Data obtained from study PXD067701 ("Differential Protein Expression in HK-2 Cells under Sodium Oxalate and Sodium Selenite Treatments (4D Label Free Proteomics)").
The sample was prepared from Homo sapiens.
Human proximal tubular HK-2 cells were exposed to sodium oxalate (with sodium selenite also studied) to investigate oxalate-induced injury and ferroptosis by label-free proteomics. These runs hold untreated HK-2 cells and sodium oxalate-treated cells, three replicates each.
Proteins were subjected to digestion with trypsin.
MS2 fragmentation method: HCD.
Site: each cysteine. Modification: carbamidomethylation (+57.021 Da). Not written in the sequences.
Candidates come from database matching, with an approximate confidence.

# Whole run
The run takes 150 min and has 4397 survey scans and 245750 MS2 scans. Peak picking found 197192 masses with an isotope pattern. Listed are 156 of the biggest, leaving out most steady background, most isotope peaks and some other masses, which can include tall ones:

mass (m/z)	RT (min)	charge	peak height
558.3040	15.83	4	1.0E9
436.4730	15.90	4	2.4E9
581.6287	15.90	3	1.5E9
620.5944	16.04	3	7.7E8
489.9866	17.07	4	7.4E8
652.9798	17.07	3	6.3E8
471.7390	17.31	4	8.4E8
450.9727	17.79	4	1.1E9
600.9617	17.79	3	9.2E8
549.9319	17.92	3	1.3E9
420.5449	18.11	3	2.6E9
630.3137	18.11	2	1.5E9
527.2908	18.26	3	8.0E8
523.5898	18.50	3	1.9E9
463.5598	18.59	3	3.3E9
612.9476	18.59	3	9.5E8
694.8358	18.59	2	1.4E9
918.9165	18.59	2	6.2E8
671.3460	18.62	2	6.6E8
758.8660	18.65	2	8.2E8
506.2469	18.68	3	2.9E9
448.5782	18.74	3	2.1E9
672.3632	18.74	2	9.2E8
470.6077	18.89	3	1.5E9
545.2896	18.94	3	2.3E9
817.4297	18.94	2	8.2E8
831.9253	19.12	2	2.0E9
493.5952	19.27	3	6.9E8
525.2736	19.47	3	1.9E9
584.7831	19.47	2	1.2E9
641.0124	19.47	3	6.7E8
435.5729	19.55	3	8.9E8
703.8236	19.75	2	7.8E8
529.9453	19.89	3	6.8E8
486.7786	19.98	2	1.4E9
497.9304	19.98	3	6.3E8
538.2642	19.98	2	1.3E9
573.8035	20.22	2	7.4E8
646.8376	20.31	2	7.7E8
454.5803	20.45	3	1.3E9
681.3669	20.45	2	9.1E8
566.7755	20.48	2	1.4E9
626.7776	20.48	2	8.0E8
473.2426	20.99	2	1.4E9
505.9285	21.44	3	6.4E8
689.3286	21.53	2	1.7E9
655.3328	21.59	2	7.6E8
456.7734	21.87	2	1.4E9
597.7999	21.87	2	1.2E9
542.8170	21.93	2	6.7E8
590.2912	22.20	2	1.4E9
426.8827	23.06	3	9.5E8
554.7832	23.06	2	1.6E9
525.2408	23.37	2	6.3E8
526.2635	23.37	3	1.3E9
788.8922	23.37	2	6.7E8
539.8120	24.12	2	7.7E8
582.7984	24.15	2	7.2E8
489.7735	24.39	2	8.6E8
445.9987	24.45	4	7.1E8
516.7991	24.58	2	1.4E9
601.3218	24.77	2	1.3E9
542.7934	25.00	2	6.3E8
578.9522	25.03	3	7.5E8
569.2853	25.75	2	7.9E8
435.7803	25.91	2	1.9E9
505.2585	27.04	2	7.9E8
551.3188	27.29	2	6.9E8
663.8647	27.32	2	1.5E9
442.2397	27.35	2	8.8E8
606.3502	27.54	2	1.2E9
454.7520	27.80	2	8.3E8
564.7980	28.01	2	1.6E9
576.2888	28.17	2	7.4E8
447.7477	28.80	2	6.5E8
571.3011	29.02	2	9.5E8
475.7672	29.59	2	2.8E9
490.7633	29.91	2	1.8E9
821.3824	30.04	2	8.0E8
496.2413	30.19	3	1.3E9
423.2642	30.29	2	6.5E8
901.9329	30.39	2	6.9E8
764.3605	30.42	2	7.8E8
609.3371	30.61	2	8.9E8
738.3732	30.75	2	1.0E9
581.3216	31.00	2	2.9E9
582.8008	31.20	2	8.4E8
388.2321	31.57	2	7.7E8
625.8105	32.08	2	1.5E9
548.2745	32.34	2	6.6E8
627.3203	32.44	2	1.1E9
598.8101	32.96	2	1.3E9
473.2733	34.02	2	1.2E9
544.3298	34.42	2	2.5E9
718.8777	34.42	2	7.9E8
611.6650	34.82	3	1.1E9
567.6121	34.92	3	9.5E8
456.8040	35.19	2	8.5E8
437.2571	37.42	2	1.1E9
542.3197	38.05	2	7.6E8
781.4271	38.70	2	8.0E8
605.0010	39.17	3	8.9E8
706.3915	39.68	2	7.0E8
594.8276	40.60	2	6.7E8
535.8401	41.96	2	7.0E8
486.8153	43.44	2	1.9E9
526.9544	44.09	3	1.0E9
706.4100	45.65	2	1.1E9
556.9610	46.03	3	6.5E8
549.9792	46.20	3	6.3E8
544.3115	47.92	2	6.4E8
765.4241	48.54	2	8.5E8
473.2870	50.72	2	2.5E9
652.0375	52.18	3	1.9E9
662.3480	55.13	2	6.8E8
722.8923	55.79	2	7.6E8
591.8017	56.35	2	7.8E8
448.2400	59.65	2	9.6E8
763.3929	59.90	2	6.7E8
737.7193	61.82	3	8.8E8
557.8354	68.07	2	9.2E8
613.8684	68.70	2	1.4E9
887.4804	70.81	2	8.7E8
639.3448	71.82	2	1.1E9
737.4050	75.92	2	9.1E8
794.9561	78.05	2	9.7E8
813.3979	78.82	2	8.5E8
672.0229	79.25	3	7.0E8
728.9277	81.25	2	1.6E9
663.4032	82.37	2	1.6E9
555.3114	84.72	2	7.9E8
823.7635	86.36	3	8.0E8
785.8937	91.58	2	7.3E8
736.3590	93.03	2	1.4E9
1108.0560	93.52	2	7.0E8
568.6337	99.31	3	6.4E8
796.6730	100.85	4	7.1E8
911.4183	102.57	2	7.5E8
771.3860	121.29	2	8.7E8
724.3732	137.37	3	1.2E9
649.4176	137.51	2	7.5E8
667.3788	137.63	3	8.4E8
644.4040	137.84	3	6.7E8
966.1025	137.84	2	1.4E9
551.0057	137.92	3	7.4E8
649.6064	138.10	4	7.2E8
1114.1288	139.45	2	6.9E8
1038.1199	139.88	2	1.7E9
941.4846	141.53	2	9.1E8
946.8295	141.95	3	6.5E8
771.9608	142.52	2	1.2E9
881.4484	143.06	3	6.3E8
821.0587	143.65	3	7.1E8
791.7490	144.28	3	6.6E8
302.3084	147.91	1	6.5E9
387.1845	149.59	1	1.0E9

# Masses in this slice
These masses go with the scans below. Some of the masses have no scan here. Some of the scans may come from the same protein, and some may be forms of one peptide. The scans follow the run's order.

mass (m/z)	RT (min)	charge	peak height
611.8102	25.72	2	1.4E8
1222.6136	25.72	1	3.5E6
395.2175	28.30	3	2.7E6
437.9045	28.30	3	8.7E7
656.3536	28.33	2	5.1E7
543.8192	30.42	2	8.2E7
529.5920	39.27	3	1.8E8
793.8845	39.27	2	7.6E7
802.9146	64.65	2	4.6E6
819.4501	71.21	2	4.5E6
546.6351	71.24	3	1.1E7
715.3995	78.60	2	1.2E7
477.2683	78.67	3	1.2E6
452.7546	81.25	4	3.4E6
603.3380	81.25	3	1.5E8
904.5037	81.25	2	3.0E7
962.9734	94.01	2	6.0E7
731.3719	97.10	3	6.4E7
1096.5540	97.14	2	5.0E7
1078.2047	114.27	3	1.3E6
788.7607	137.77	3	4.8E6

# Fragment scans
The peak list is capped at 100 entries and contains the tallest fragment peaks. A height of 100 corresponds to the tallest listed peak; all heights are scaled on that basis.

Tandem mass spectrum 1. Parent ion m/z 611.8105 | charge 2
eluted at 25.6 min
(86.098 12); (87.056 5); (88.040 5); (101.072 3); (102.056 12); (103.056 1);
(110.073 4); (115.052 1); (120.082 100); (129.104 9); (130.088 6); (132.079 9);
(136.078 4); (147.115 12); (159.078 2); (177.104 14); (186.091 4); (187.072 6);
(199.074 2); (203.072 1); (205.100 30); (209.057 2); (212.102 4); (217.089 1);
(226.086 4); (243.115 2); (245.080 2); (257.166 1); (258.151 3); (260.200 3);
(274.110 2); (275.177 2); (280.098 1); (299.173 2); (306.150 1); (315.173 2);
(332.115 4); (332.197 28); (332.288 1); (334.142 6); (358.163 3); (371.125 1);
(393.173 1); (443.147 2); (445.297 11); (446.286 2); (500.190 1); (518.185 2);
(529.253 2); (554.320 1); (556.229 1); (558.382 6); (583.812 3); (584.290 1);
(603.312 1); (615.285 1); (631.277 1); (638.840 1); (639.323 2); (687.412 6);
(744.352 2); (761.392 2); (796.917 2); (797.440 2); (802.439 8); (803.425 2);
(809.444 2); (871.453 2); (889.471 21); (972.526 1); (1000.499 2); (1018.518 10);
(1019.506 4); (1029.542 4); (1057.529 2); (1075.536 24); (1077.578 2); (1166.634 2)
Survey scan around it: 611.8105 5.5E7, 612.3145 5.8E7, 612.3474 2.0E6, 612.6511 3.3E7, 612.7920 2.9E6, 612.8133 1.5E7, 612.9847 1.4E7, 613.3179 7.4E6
Potential peptides:
1. FGESDELIGQK, 0.99
Source protein: Triosephosphate isomerase (TPI1, P60174)
Peak labels:
- 120.082: F immonium
- 205.100: b2
- 332.197: y3
- 1075.536: y10
- 889.471: y8
- 177.104: a2
- 147.115: y1
- 86.098: L/I immonium
- 102.056: E immonium
- 1018.518: y9
- 129.104: y1-H2O
- 802.439: y7
- 687.412: y6
- 187.072: int GE
- 130.088: y1-NH3
- 334.142: b3
- 88.040: D immonium
- 186.091: int GQ
- 332.115: int ESD
- 101.072: Q immonium
- 258.151: y2-NH3
- 358.163: int DEL
- 1057.529: y10-H2O
- 159.078: int GE-CO
- 1000.499: y9-H2O
- 315.173: y3-NH3
- 275.177: y2
- 245.080: int DE
- 299.173: int IGQ
- 871.453: y8-H2O
- 257.166: y2-H2O
- 306.150: a3

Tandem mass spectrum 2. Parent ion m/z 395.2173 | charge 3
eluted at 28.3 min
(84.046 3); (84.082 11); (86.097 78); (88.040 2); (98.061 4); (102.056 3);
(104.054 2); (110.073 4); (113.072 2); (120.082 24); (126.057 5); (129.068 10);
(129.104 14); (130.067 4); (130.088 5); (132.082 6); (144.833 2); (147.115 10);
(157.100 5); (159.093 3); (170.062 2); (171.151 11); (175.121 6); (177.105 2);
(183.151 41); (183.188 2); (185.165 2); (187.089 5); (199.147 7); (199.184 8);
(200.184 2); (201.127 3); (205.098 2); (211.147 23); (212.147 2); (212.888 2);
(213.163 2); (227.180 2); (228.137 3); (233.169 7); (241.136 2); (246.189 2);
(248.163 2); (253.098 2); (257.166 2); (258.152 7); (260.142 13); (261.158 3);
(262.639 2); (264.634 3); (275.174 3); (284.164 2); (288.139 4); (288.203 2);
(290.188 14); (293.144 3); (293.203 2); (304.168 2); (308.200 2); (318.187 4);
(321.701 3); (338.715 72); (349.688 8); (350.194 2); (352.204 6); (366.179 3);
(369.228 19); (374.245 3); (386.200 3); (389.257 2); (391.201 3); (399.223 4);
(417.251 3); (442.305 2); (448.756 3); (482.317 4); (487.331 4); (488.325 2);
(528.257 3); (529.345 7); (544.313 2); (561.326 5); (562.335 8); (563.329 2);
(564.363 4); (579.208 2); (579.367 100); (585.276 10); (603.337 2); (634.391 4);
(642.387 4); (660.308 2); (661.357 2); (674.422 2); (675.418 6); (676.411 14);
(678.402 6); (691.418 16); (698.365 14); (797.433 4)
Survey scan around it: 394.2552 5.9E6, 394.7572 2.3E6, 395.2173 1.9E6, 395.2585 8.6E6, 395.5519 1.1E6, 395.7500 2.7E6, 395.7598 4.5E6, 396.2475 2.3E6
Potential peptides:
1. TWVVLGHSER, 0.90
Source protein: Triosephosphate isomerase (TPI1, P60174)
Peak labels:
- 86.097: L/I immonium
- 698.365: y6
- 260.142: a2
- 585.276: y5
- 349.688: y6(2+)
- 175.121: y1
- 288.139: b2
- 110.073: H immonium
- 797.433: y7
- 399.223: y7(2+)
- 159.093: W immonium
- 84.046: E-H2O immonium
- 264.634: y4(2+)
- 293.144: y5(2+)
- 102.056: E immonium
- 448.756: y8(2+)
- 391.201: y3
- 528.257: y4
- 304.168: y2

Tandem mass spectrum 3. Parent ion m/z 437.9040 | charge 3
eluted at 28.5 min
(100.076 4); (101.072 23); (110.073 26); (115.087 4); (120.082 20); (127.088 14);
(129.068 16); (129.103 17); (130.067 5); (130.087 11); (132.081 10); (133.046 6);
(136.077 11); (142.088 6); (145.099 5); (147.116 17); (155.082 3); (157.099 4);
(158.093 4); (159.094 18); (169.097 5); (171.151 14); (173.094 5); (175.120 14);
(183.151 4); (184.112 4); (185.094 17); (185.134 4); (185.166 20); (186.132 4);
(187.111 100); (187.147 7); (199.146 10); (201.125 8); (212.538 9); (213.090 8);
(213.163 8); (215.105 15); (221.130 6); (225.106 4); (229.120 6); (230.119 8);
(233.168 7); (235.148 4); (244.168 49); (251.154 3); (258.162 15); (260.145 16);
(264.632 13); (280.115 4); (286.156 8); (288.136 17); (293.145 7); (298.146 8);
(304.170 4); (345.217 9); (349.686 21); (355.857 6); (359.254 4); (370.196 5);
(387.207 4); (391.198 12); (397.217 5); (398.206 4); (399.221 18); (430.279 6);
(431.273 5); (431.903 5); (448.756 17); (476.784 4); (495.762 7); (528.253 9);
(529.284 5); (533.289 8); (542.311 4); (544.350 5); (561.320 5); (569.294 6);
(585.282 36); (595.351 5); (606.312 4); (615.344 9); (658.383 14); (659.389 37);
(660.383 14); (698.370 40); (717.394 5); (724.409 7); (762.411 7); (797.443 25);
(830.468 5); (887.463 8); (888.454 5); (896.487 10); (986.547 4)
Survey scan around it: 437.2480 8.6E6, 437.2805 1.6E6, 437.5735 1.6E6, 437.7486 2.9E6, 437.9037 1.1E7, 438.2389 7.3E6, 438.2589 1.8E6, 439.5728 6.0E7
Compared with scan 2, the neutral mass is about 128.06 Da heavier. The two peak together, so the shorter may have broken off the longer in the ion source. Shared peaks include that scan's y4(2+), y5, y5(2+), y6, y6(2+), y7, y7(2+) and y8(2+).
Potential peptides:
1. GATWVVLGHSER, 0.99
Source protein: Triosephosphate isomerase (TPI1, P60174)
Peak labels:
- 698.370: y6
- 585.282: y5
- 110.073: H immonium
- 797.443: y7
- 101.072: a2
- 349.686: y6(2+)
- 159.094: W immonium
- 399.221: y7(2+)
- 448.756: y8(2+)
- 129.068: b2
- 175.120: y1
- 264.632: y4(2+)
- 391.198: y3
- 528.253: y4
- 286.156: y2-H2O
- 230.119: b3
- 533.289: y9-NH3(2+)
- 293.145: y5(2+)
- 495.762: b10-H2O(2+)
- 569.294: b11(2+)
- 431.903: p-H2O(3+)
- 304.170: y2
- 387.207: int TWV
- 158.093: y1-NH3

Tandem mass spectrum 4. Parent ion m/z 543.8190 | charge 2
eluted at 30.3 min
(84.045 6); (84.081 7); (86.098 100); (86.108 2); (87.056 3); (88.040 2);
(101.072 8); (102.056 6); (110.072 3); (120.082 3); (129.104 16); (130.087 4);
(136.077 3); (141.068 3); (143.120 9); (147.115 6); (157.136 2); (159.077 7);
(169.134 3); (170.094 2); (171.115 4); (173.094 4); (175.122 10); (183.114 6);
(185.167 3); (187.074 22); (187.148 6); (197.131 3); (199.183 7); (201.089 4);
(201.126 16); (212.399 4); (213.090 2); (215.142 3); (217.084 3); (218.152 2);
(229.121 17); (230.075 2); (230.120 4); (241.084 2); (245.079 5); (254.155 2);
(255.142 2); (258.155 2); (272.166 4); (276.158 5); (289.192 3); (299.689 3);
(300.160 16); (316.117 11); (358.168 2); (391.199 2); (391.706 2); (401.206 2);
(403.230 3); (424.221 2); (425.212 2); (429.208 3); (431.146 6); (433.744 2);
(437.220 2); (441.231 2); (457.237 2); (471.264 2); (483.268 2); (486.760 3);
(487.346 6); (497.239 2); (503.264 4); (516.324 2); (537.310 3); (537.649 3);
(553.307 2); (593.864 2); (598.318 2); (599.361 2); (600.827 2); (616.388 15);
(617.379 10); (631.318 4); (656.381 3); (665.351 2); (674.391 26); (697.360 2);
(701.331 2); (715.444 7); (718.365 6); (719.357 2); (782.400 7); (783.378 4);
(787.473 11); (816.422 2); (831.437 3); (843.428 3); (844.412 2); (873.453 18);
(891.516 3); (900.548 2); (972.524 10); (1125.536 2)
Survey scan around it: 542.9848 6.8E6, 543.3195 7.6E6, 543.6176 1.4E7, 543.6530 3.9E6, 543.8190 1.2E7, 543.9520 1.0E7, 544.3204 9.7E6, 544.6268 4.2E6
Potential peptides:
1. GELIGTLNAAK, 0.99
Source protein: Triosephosphate isomerase (TPI1, P60174)
Peak labels:
- 86.098: L/I immonium
- 674.391: y7
- 187.074: b2
- 201.126: y2-NH3
- 129.104: y1-H2O
- 300.160: b3
- 787.473: y8
- 617.379: y6
- 159.077: a2
- 84.081: K-NH3 immonium
- 84.045: E-H2O immonium
- 147.115: y1
- 102.056: E immonium
- 130.087: y1-NH3
- 272.166: a3
- 289.192: y3
- 656.381: y7-H2O
- 87.056: N immonium
- 403.230: y4
- 599.361: y6-H2O
- 553.307: b6-H2O
- 900.548: y9
- 516.324: y5
- 218.152: y2

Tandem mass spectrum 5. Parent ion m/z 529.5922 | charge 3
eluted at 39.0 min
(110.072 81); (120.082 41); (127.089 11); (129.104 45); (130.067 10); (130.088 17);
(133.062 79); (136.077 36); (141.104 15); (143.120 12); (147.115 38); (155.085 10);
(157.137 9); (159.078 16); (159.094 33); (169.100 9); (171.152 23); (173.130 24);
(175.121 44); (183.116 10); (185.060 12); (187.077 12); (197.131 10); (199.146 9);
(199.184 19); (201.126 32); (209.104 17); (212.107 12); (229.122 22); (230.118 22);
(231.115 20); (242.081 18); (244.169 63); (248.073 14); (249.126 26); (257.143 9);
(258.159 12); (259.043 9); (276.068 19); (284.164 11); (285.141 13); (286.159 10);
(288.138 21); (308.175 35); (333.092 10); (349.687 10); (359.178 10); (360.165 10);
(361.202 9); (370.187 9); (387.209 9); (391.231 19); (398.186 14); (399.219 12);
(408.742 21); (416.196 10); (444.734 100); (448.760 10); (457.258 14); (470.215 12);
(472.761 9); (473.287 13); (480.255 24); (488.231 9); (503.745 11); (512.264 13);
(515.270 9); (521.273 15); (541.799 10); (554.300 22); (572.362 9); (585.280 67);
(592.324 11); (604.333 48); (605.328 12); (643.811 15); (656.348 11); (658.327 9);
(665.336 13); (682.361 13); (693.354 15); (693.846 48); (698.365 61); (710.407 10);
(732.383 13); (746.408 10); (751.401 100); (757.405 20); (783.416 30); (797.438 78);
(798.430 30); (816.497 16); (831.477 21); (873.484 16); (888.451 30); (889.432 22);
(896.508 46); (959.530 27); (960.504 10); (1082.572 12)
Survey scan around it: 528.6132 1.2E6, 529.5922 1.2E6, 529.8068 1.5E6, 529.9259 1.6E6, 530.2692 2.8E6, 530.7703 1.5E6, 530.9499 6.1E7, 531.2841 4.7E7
Relative to scan 3, the neutral mass is about 275.06 Da heavier. Shared peaks include that scan's y1, y5, y6, y6(2+), y7, y7(2+) and y8(2+).
Potential peptides:
1. DCGATWVVLGHSER, 0.99
Source protein: Triosephosphate isomerase (TPI1, P60174)
Peak labels:
- 110.072: H immonium
- 797.438: y7
- 585.280: y5
- 698.365: y6
- 896.508: y8
- 175.121: y1
- 308.175: int LGH
- 159.094: W immonium
- 230.118: int GAT
- 276.068: b2
- 248.073: a2
- 399.219: y7(2+)
- 212.107: int GAT-H2O
- 1082.572: y9
- 656.348: y12(2+)
- 592.324: y10(2+)
- 286.159: y2-H2O
- 448.760: y8(2+)
- 541.799: y9(2+)
- 333.092: b3
- 359.178: int ATW
- 349.687: y6(2+)
- 416.196: int GATW
- 387.209: int TWV

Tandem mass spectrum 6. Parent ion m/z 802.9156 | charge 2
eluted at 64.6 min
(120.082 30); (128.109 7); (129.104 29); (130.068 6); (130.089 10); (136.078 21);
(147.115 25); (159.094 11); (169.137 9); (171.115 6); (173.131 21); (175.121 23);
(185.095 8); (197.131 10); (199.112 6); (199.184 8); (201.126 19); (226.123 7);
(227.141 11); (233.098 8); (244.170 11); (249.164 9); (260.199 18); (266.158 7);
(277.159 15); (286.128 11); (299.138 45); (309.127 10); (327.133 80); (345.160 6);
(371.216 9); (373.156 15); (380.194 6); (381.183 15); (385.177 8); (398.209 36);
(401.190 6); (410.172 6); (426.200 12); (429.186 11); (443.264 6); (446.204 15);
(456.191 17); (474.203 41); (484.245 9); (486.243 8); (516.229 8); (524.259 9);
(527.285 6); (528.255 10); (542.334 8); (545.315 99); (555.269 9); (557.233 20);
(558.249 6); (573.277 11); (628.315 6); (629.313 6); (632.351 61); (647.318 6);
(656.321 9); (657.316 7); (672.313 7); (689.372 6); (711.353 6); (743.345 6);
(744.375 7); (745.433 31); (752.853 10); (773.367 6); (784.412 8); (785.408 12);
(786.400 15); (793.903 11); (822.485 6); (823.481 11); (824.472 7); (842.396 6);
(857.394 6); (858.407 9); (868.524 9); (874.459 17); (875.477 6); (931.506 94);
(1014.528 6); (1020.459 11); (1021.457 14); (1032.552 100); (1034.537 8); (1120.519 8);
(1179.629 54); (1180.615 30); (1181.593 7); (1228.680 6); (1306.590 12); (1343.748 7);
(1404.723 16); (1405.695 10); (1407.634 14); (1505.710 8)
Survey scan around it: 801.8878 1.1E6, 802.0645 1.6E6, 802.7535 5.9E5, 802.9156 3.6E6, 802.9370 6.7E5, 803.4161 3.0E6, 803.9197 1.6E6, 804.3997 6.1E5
Potential peptides:
1. VTN(-nh3)GAFTGEISPGMIK, 0.70
2. another sequence or form, 0.30
Source protein: Triosephosphate isomerase (TPI1, P60174), if the peptide is right
Peak labels:
- 1032.552: y10
- 545.315: y5
- 931.506: y9
- 327.133: int TN(-nh3)GA
- 632.351: y6
- 1179.629: y11
- 398.209: a5
- 745.433: y7
- 120.082: F immonium
- 129.104: y1-H2O
- 147.115: y1
- 173.131: a2
- 201.126: b2
- 260.199: y2
- 874.459: y8
- 1404.723: y14
- 373.156: int N(-nh3)GAF
- 426.200: b5
- 286.128: int PGM
- 793.903: p-H2O(2+)
- 573.277: b6
- 130.089: y1-NH3
- 555.269: b6-H2O
- 656.321: b7-H2O
- 1505.710: y15
- 744.375: y15-H2O(2+)
- 1014.528: y10-H2O

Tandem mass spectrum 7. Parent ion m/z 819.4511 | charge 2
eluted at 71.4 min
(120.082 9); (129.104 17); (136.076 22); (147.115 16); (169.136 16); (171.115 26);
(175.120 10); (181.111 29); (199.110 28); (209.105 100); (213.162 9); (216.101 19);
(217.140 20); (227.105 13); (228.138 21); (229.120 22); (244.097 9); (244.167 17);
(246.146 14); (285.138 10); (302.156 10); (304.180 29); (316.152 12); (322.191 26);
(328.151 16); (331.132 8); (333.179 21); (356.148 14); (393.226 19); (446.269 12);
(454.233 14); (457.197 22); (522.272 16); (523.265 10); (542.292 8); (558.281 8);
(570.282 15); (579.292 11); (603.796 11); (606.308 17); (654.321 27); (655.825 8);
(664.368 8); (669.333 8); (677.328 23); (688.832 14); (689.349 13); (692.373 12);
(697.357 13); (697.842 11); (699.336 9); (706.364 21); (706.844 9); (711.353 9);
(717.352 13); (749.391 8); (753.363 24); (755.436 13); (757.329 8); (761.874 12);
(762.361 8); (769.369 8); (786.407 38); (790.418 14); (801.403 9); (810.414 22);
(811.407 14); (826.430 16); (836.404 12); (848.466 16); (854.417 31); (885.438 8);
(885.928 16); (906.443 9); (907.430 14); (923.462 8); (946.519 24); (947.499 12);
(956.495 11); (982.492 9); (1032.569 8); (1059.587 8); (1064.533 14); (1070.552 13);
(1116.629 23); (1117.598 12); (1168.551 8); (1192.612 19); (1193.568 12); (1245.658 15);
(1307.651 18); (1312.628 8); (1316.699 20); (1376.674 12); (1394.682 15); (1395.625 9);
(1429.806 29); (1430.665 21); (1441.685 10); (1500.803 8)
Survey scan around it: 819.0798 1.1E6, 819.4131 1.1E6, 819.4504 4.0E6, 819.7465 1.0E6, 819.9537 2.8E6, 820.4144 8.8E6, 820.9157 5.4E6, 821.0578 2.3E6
Potential peptides:
1. HALAEGLGVIACIGEK, 0.99
Source protein: Triosephosphate isomerase (TPI1, P60174)
Peak labels:
- 209.105: b2
- 304.180: b3-H2O
- 181.111: a2
- 1429.806: y14
- 322.191: b3
- 946.519: y9
- 1116.629: y11
- 677.328: y6
- 333.179: y3
- 228.138: int GLG
- 1316.699: y13
- 393.226: b4
- 1192.612: b12
- 129.104: y1-H2O
- 147.115: y1
- 848.466: b9
- 522.272: b5
- 1245.658: y12
- 790.418: y7
- 692.373: b7
- 446.269: y4
- 316.152: y3-NH3
- 579.292: b6
- 1059.587: y10
- 1032.569: b11
- 1500.803: y15
- 749.391: b8

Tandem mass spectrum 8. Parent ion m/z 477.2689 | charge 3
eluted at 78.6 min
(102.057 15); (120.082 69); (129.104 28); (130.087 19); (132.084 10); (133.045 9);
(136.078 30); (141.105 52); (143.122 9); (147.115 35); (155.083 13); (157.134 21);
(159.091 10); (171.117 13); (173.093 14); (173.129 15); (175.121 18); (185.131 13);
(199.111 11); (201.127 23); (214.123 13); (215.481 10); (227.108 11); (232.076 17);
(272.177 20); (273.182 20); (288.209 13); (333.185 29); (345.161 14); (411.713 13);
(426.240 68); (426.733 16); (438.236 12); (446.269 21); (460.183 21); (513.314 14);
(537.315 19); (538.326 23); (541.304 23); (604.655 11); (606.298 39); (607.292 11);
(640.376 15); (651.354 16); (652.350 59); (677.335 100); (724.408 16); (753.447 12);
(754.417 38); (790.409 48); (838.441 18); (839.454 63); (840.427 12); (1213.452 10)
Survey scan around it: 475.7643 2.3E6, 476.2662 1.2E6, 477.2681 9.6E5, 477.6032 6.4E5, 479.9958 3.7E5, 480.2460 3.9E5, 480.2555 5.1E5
Relative to scan 7, the neutral mass is about 208.10 Da lighter. Shared peaks include that scan's y1, y3, y4, y6 and y7. Shifted by that mass: scan 7's b9 to 640.376 (b7 here).
Potential peptides:
1. LAEGLGVIACIGEK, 0.99
Source protein: Triosephosphate isomerase (TPI1, P60174)
Peak labels:
- 677.335: y6
- 790.409: y7
- 606.298: y5
- 147.115: y1
- 333.185: y3
- 129.104: y1-H2O
- 541.304: b6
- 446.269: y4
- 157.134: a2
- 130.087: y1-NH3
- 102.057: E immonium
- 640.376: b7
- 345.161: int IAC
- 185.131: b2
- 753.447: b8
- 133.045: C(cam) immonium

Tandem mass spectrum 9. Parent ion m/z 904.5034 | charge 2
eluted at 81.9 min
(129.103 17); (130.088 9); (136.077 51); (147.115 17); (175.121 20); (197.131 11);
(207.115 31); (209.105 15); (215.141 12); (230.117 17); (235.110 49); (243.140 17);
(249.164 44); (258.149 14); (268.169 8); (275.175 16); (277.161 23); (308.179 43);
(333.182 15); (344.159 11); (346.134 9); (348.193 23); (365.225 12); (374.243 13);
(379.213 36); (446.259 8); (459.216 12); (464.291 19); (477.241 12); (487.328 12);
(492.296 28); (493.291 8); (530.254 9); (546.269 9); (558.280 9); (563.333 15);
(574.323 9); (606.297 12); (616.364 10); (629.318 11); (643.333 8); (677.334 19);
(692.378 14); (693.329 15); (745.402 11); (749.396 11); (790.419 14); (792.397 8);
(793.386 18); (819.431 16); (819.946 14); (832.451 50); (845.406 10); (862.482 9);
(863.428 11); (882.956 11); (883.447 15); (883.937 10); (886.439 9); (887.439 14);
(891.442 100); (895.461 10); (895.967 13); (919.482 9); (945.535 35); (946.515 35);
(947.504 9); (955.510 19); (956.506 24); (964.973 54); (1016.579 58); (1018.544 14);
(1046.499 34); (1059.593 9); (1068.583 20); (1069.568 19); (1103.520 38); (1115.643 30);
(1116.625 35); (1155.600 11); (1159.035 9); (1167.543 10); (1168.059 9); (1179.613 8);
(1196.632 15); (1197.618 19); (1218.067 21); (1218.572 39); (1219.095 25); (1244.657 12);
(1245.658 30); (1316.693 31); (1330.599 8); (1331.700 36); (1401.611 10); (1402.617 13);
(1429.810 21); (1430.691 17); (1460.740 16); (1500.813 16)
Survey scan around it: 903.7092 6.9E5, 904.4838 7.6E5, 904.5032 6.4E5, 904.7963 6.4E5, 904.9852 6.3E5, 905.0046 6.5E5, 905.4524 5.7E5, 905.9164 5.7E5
Compared with scan 7, the neutral mass is about 170.10 Da heavier. The peaks in common include that scan's y7, y9, y10, y11, y12, y13, y14 and y15. Shifted by that mass: that scan's b2 to 379.213 (b4 here), b3 to 492.296 (b5 here), b4 to 563.333 (b6 here), b5 to 692.378 (b7 here), b6 to 749.396 (b8 here).
Potential peptides:
1. VAHALAEGLGVIACIGEK, 0.99
Source protein: Triosephosphate isomerase (TPI1, P60174)
Peak labels:
- 308.179: b3
- 379.213: b4
- 946.515: y9
- 1116.625: y11
- 1316.693: y13
- 1245.658: y12
- 492.296: b5
- 1429.810: y14
- 677.334: y6
- 147.115: y1
- 129.103: y1-H2O
- 1500.813: y15
- 819.431: y16(2+)
- 563.333: b6
- 333.182: y3
- 790.419: y7
- 692.378: b7
- 258.149: y2-H2O
- 895.967: p-NH3(2+)
- 606.297: y5
- 749.396: b8
- 1059.593: y10
- 130.088: y1-NH3
- 862.482: b9
- 446.259: y4
Looks chimeric with: AYLESEVAISEELVQK (2+, m/z 904.48): b2 235.110, y2 275.175, b3 348.193, y3 374.243, b4 477.241, y4 487.328, y7 832.451, y8 945.535, y10 1115.643

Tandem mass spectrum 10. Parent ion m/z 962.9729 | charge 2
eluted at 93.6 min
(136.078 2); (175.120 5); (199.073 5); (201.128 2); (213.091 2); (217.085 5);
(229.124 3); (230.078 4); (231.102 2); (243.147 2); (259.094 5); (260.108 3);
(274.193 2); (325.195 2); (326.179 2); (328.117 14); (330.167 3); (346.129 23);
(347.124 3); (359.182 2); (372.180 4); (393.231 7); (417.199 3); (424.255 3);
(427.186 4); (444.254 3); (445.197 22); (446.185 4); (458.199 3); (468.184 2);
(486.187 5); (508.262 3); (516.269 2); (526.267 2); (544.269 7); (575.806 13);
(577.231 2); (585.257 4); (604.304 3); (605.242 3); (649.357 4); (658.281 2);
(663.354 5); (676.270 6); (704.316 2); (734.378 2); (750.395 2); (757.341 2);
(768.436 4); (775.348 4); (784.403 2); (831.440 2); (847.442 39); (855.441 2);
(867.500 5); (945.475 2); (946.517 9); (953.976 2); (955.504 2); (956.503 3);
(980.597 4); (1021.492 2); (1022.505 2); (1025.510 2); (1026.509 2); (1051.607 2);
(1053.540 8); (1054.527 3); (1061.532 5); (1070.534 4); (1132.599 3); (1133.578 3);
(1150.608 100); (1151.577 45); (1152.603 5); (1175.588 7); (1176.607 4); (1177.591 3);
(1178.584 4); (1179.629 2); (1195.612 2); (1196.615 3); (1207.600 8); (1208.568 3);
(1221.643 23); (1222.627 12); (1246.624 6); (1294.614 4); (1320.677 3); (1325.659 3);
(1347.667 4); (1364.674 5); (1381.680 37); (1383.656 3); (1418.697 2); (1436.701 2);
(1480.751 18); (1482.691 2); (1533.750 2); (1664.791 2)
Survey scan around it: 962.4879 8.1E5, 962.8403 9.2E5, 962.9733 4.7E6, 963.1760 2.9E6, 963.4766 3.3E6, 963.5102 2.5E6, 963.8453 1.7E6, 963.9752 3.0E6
Potential peptides:
1. DTEVVCAPPTAYIDFAR, 0.99
Source protein: Triosephosphate isomerase (TPI1, P60174)
Peak labels:
- 1150.608: y10
- 1381.680: y12
- 1221.643: y11
- 346.129: b3
- 445.197: b4
- 1480.751: y13
- 328.117: b3-H2O
- 575.806: y10(2+)
- 1053.540: y9
- 393.231: y3
- 544.269: b5
- 175.120: y1
- 1364.674: y12-NH3
- 217.085: b2
- 199.073: b2-H2O
- 427.186: b4-H2O
- 775.348: b7
- 1133.578: y10-NH3
- 604.304: y5-NH3
- 508.262: y4
- 1132.599: y10-H2O
- 956.503: y8
- 260.108: int VC
- 757.341: b7-H2O
- 526.267: b5-H2O
- 231.102: int TE
- 855.441: y7
- 784.403: y6
- 516.269: a5
- 953.976: p-H2O(2+)
- 359.182: int VVC
- 136.078: Y immonium
- 213.091: int TE-H2O

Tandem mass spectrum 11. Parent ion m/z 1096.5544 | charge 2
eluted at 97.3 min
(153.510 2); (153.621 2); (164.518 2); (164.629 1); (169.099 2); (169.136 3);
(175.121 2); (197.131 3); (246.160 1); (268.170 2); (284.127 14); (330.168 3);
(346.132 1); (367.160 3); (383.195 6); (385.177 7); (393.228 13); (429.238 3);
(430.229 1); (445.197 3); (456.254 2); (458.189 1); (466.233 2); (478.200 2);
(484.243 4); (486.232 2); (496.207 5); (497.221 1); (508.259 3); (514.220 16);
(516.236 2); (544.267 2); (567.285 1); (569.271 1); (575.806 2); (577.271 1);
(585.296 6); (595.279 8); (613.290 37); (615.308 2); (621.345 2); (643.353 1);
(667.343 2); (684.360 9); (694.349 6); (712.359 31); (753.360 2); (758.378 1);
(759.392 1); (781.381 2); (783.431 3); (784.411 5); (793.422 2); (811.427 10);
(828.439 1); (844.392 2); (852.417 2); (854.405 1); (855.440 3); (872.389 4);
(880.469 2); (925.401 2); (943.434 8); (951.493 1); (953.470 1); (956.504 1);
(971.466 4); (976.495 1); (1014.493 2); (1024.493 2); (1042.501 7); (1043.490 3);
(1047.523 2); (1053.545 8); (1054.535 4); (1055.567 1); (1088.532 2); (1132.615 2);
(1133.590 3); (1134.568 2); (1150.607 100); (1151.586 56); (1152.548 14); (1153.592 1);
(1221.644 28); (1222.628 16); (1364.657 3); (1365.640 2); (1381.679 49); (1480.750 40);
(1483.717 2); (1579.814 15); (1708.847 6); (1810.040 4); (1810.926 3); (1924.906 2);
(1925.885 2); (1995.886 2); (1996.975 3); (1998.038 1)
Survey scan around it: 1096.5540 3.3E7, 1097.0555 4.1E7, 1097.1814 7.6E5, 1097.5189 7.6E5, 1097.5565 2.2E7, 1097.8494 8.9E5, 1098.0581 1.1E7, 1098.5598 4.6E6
Compared with scan 10, the neutral mass is about 267.16 Da heavier. Recurring here: that scan's y7, y8, y9, y10, y10(2+), y11, y12 and y13. Shifted by that mass: scan 10's b2 to 484.243 (b5 here), b3 to 613.290 (b6 here), b4 to 712.359 (b7 here), b5 to 811.427 (b8 here), b7 to 1042.501 (b10 here).
Potential peptides:
1. VPADTEVVCAPPTAYIDFAR, 0.99
Source protein: Triosephosphate isomerase (TPI1, P60174)
Peak labels:
- 1150.607: y10
- 1381.679: y12
- 1480.750: y13
- 613.290: b6
- 712.359: b7
- 1221.644: y11
- 514.220: int PADTE
- 1579.814: y14
- 284.127: int PAD
- 393.228: y3
- 811.427: b8
- 684.360: a7
- 595.279: b6-H2O
- 1053.545: y9
- 1042.501: b10
- 385.177: int PADT
- 694.349: b7-H2O
- 383.195: b4
- 1708.847: y15
- 585.296: a6
- 784.411: y6
- 484.243: b5
- 971.466: b9
- 197.131: b2
- 169.136: a2
- 508.259: y4
- 1133.590: y10-NH3
- 1364.657: y12-NH3
- 429.238: int TEVV
- 445.197: int DTEV
- 330.168: int TEV
- 783.431: a8
- 855.440: y7
- 175.121: y1
- 575.806: y10(2+)
- 621.345: y5
- 1924.906: y17
- 268.170: b3
- 1024.493: b10-H2O
- 466.233: b5-H2O
- 1132.615: y10-H2O
- 169.099: int PA
- 456.254: a5
- 793.422: b8-H2O
- 567.285: y10-NH3(2+)
- 346.132: int DTE
- 956.504: y8
- 246.160: y2
- 953.470: b9-H2O
- 643.353: int PPTAYI

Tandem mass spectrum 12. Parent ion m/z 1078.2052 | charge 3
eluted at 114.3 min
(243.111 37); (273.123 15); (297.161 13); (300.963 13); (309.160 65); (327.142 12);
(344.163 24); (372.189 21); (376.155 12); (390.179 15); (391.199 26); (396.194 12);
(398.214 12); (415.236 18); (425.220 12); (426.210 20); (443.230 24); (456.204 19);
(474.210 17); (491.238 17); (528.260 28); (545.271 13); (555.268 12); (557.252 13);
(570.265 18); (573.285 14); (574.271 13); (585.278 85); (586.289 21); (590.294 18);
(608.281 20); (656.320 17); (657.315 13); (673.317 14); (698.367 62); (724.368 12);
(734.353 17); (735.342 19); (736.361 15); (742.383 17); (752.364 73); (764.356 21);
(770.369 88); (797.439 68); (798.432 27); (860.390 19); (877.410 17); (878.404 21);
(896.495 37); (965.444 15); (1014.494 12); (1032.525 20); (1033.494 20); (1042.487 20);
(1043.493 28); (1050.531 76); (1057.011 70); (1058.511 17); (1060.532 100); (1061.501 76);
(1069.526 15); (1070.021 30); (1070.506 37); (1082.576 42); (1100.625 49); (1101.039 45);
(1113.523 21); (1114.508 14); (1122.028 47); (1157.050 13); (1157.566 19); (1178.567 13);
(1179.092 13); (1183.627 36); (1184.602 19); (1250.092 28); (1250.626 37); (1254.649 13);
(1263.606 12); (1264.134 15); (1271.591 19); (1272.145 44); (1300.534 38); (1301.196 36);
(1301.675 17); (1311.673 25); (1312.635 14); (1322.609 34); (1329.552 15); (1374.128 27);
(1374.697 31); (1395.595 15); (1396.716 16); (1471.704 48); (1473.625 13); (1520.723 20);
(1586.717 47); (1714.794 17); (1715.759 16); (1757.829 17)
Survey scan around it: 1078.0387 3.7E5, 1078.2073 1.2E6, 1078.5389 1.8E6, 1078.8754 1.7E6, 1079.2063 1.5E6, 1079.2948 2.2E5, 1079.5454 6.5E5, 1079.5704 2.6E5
Relative to scan 5, the neutral mass is about 1645.84 Da heavier. The peaks in common include that scan's y5, y6, y7, y8 and y9.
Potential peptides:
1. VTNGAFTGEISPGMIK(carb)DCGATWVVLGHSER, 0.80
2. another sequence or form, 0.20
Source protein: Triosephosphate isomerase (TPI1, P60174), if the peptide is right
Peak labels:
- 585.278: y5
- 797.439: y7
- 698.367: y6
- 1471.704: y13
- 1586.717: y14
- 1122.028: y20(2+)
- 1082.576: y9
- 896.495: y8
- 243.111: int NGA
- 1183.627: y10
- 1070.021: y19-NH3(2+)
- 528.260: y4
- 391.199: y3
- 1311.673: y12
- 443.230: b5
- 372.189: b4
- 1113.523: y20-NH3(2+)
- 1520.723: b29-H2O(2+)
- 860.390: b9-NH3
- 1271.591: y23(2+)
- 1157.566: b12-NH3
- 590.294: b6
- 1757.829: y15
- 877.410: b9
- 390.179: int NGAF
- 736.361: y13(2+)
- 1069.526: y19-H2O(2+)
- 673.317: b7-H2O
- 1178.567: y21(2+)
- 1254.649: y11
- 297.161: b3-H2O
- 425.220: b5-H2O

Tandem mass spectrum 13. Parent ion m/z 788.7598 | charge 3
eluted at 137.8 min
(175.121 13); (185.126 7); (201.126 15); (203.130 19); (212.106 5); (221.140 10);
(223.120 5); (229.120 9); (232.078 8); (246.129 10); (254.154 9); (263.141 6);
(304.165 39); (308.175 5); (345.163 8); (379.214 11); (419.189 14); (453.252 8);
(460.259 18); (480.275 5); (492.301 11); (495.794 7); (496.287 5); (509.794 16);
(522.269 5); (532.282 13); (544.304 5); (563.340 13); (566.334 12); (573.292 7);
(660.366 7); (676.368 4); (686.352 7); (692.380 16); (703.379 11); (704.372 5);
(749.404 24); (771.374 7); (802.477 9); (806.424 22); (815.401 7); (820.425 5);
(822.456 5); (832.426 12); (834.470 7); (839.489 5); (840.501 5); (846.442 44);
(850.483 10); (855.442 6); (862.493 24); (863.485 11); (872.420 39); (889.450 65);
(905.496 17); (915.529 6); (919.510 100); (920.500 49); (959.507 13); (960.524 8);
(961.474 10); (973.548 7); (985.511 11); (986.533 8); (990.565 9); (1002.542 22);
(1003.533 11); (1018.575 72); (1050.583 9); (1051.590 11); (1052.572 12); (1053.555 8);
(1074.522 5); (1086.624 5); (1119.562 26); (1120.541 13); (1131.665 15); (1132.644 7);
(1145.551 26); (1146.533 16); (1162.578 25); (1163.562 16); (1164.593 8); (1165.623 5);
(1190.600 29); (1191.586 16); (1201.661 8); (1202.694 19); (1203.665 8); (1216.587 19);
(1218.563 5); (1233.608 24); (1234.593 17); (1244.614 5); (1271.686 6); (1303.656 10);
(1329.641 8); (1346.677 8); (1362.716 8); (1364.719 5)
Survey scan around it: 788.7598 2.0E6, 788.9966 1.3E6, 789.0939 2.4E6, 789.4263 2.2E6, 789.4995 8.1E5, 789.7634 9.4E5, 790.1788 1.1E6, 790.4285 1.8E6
Against scan 9, this peptide measures about 556.27 Da heavier. The peaks in common include scan 9's b3, b4, b5, b6, b7, b8 and b9. Shifted by that mass: scan 9's y1 to 703.379 (y5 here), y3 to 889.450 (y7 here), y4 to 1002.542 (y8 here), y5 to 1162.578 (y9 here), y6 to 1233.608 (y10 here).
Potential peptides:
1. VAHALAEGLGVIACIGEK(carb)LDER, 0.90
Source protein: Triosephosphate isomerase (TPI1, P60174)
Peak labels:
- 919.510: b10
- 1018.575: b11
- 889.450: y7
- 304.165: y2
- 872.420: y7-NH3
- 1145.551: y9-NH3
- 1162.578: y9
- 1233.608: y10
- 862.493: b9
- 749.404: b8
- 1002.542: y8
- 1216.587: y10-NH3
- 1202.694: b13
- 460.259: b10(2+)
- 692.380: b7
- 509.794: b11(2+)
- 201.126: int LD-CO
- 1131.665: b12
- 419.189: y3
- 563.340: b6
- 532.282: y4
- 175.121: y1
- 566.334: b12(2+)
- 832.426: y6
- 985.511: y8-NH3
- 492.301: b5
- 703.379: y5
- 379.214: b4
- 229.120: int LD
- 1346.677: y11
- 232.078: int AC
- 1329.641: y11-NH3
- 345.163: int IAC
- 1362.716: b14
- 973.548: b19(2+)
- 815.401: y6-NH3
- 686.352: y5-NH3
- 308.175: b3
- 822.456: b17-H2O(2+)

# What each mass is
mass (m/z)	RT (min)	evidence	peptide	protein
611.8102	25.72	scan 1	FGESDELIGQK	TPI1
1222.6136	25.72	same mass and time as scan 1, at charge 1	FGESDELIGQK	TPI1
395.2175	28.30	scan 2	TWVVLGHSER	TPI1
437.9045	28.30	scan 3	GATWVVLGHSER	TPI1
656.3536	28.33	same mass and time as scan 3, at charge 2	GATWVVLGHSER	TPI1
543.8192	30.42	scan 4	GELIGTLNAAK	TPI1
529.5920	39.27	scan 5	DCGATWVVLGHSER	TPI1
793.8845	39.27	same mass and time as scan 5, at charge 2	DCGATWVVLGHSER	TPI1
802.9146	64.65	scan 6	VTN(-nh3)GAFTGEISPGMIK (uncertain)	TPI1, if the peptide is right
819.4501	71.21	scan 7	HALAEGLGVIACIGEK	TPI1
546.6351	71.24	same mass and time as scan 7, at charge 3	HALAEGLGVIACIGEK	TPI1
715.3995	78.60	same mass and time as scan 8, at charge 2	LAEGLGVIACIGEK	TPI1
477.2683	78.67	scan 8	LAEGLGVIACIGEK	TPI1
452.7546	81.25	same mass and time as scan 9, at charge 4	VAHALAEGLGVIACIGEK	TPI1
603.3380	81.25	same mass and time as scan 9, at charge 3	VAHALAEGLGVIACIGEK	TPI1
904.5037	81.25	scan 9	VAHALAEGLGVIACIGEK	TPI1
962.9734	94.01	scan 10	DTEVVCAPPTAYIDFAR	TPI1
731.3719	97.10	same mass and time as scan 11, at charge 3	VPADTEVVCAPPTAYIDFAR	TPI1
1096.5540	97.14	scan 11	VPADTEVVCAPPTAYIDFAR	TPI1
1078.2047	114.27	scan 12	VTNGAFTGEISPGMIK(carb)DCGATWVVLGHSER (uncertain)	TPI1, if the peptide is right
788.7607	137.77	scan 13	VAHALAEGLGVIACIGEK(carb)LDER	TPI1

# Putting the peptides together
- Scans 1, 2, 3, 4, 5, 7, 8, 9, 10, 11 and 13: 11 peptides of Triosephosphate isomerase (TPI1, P60174). These scans cover residues 23-53, 86-99 and 103-135 of its 249 residues. Scans 6 and 12 may belong here too.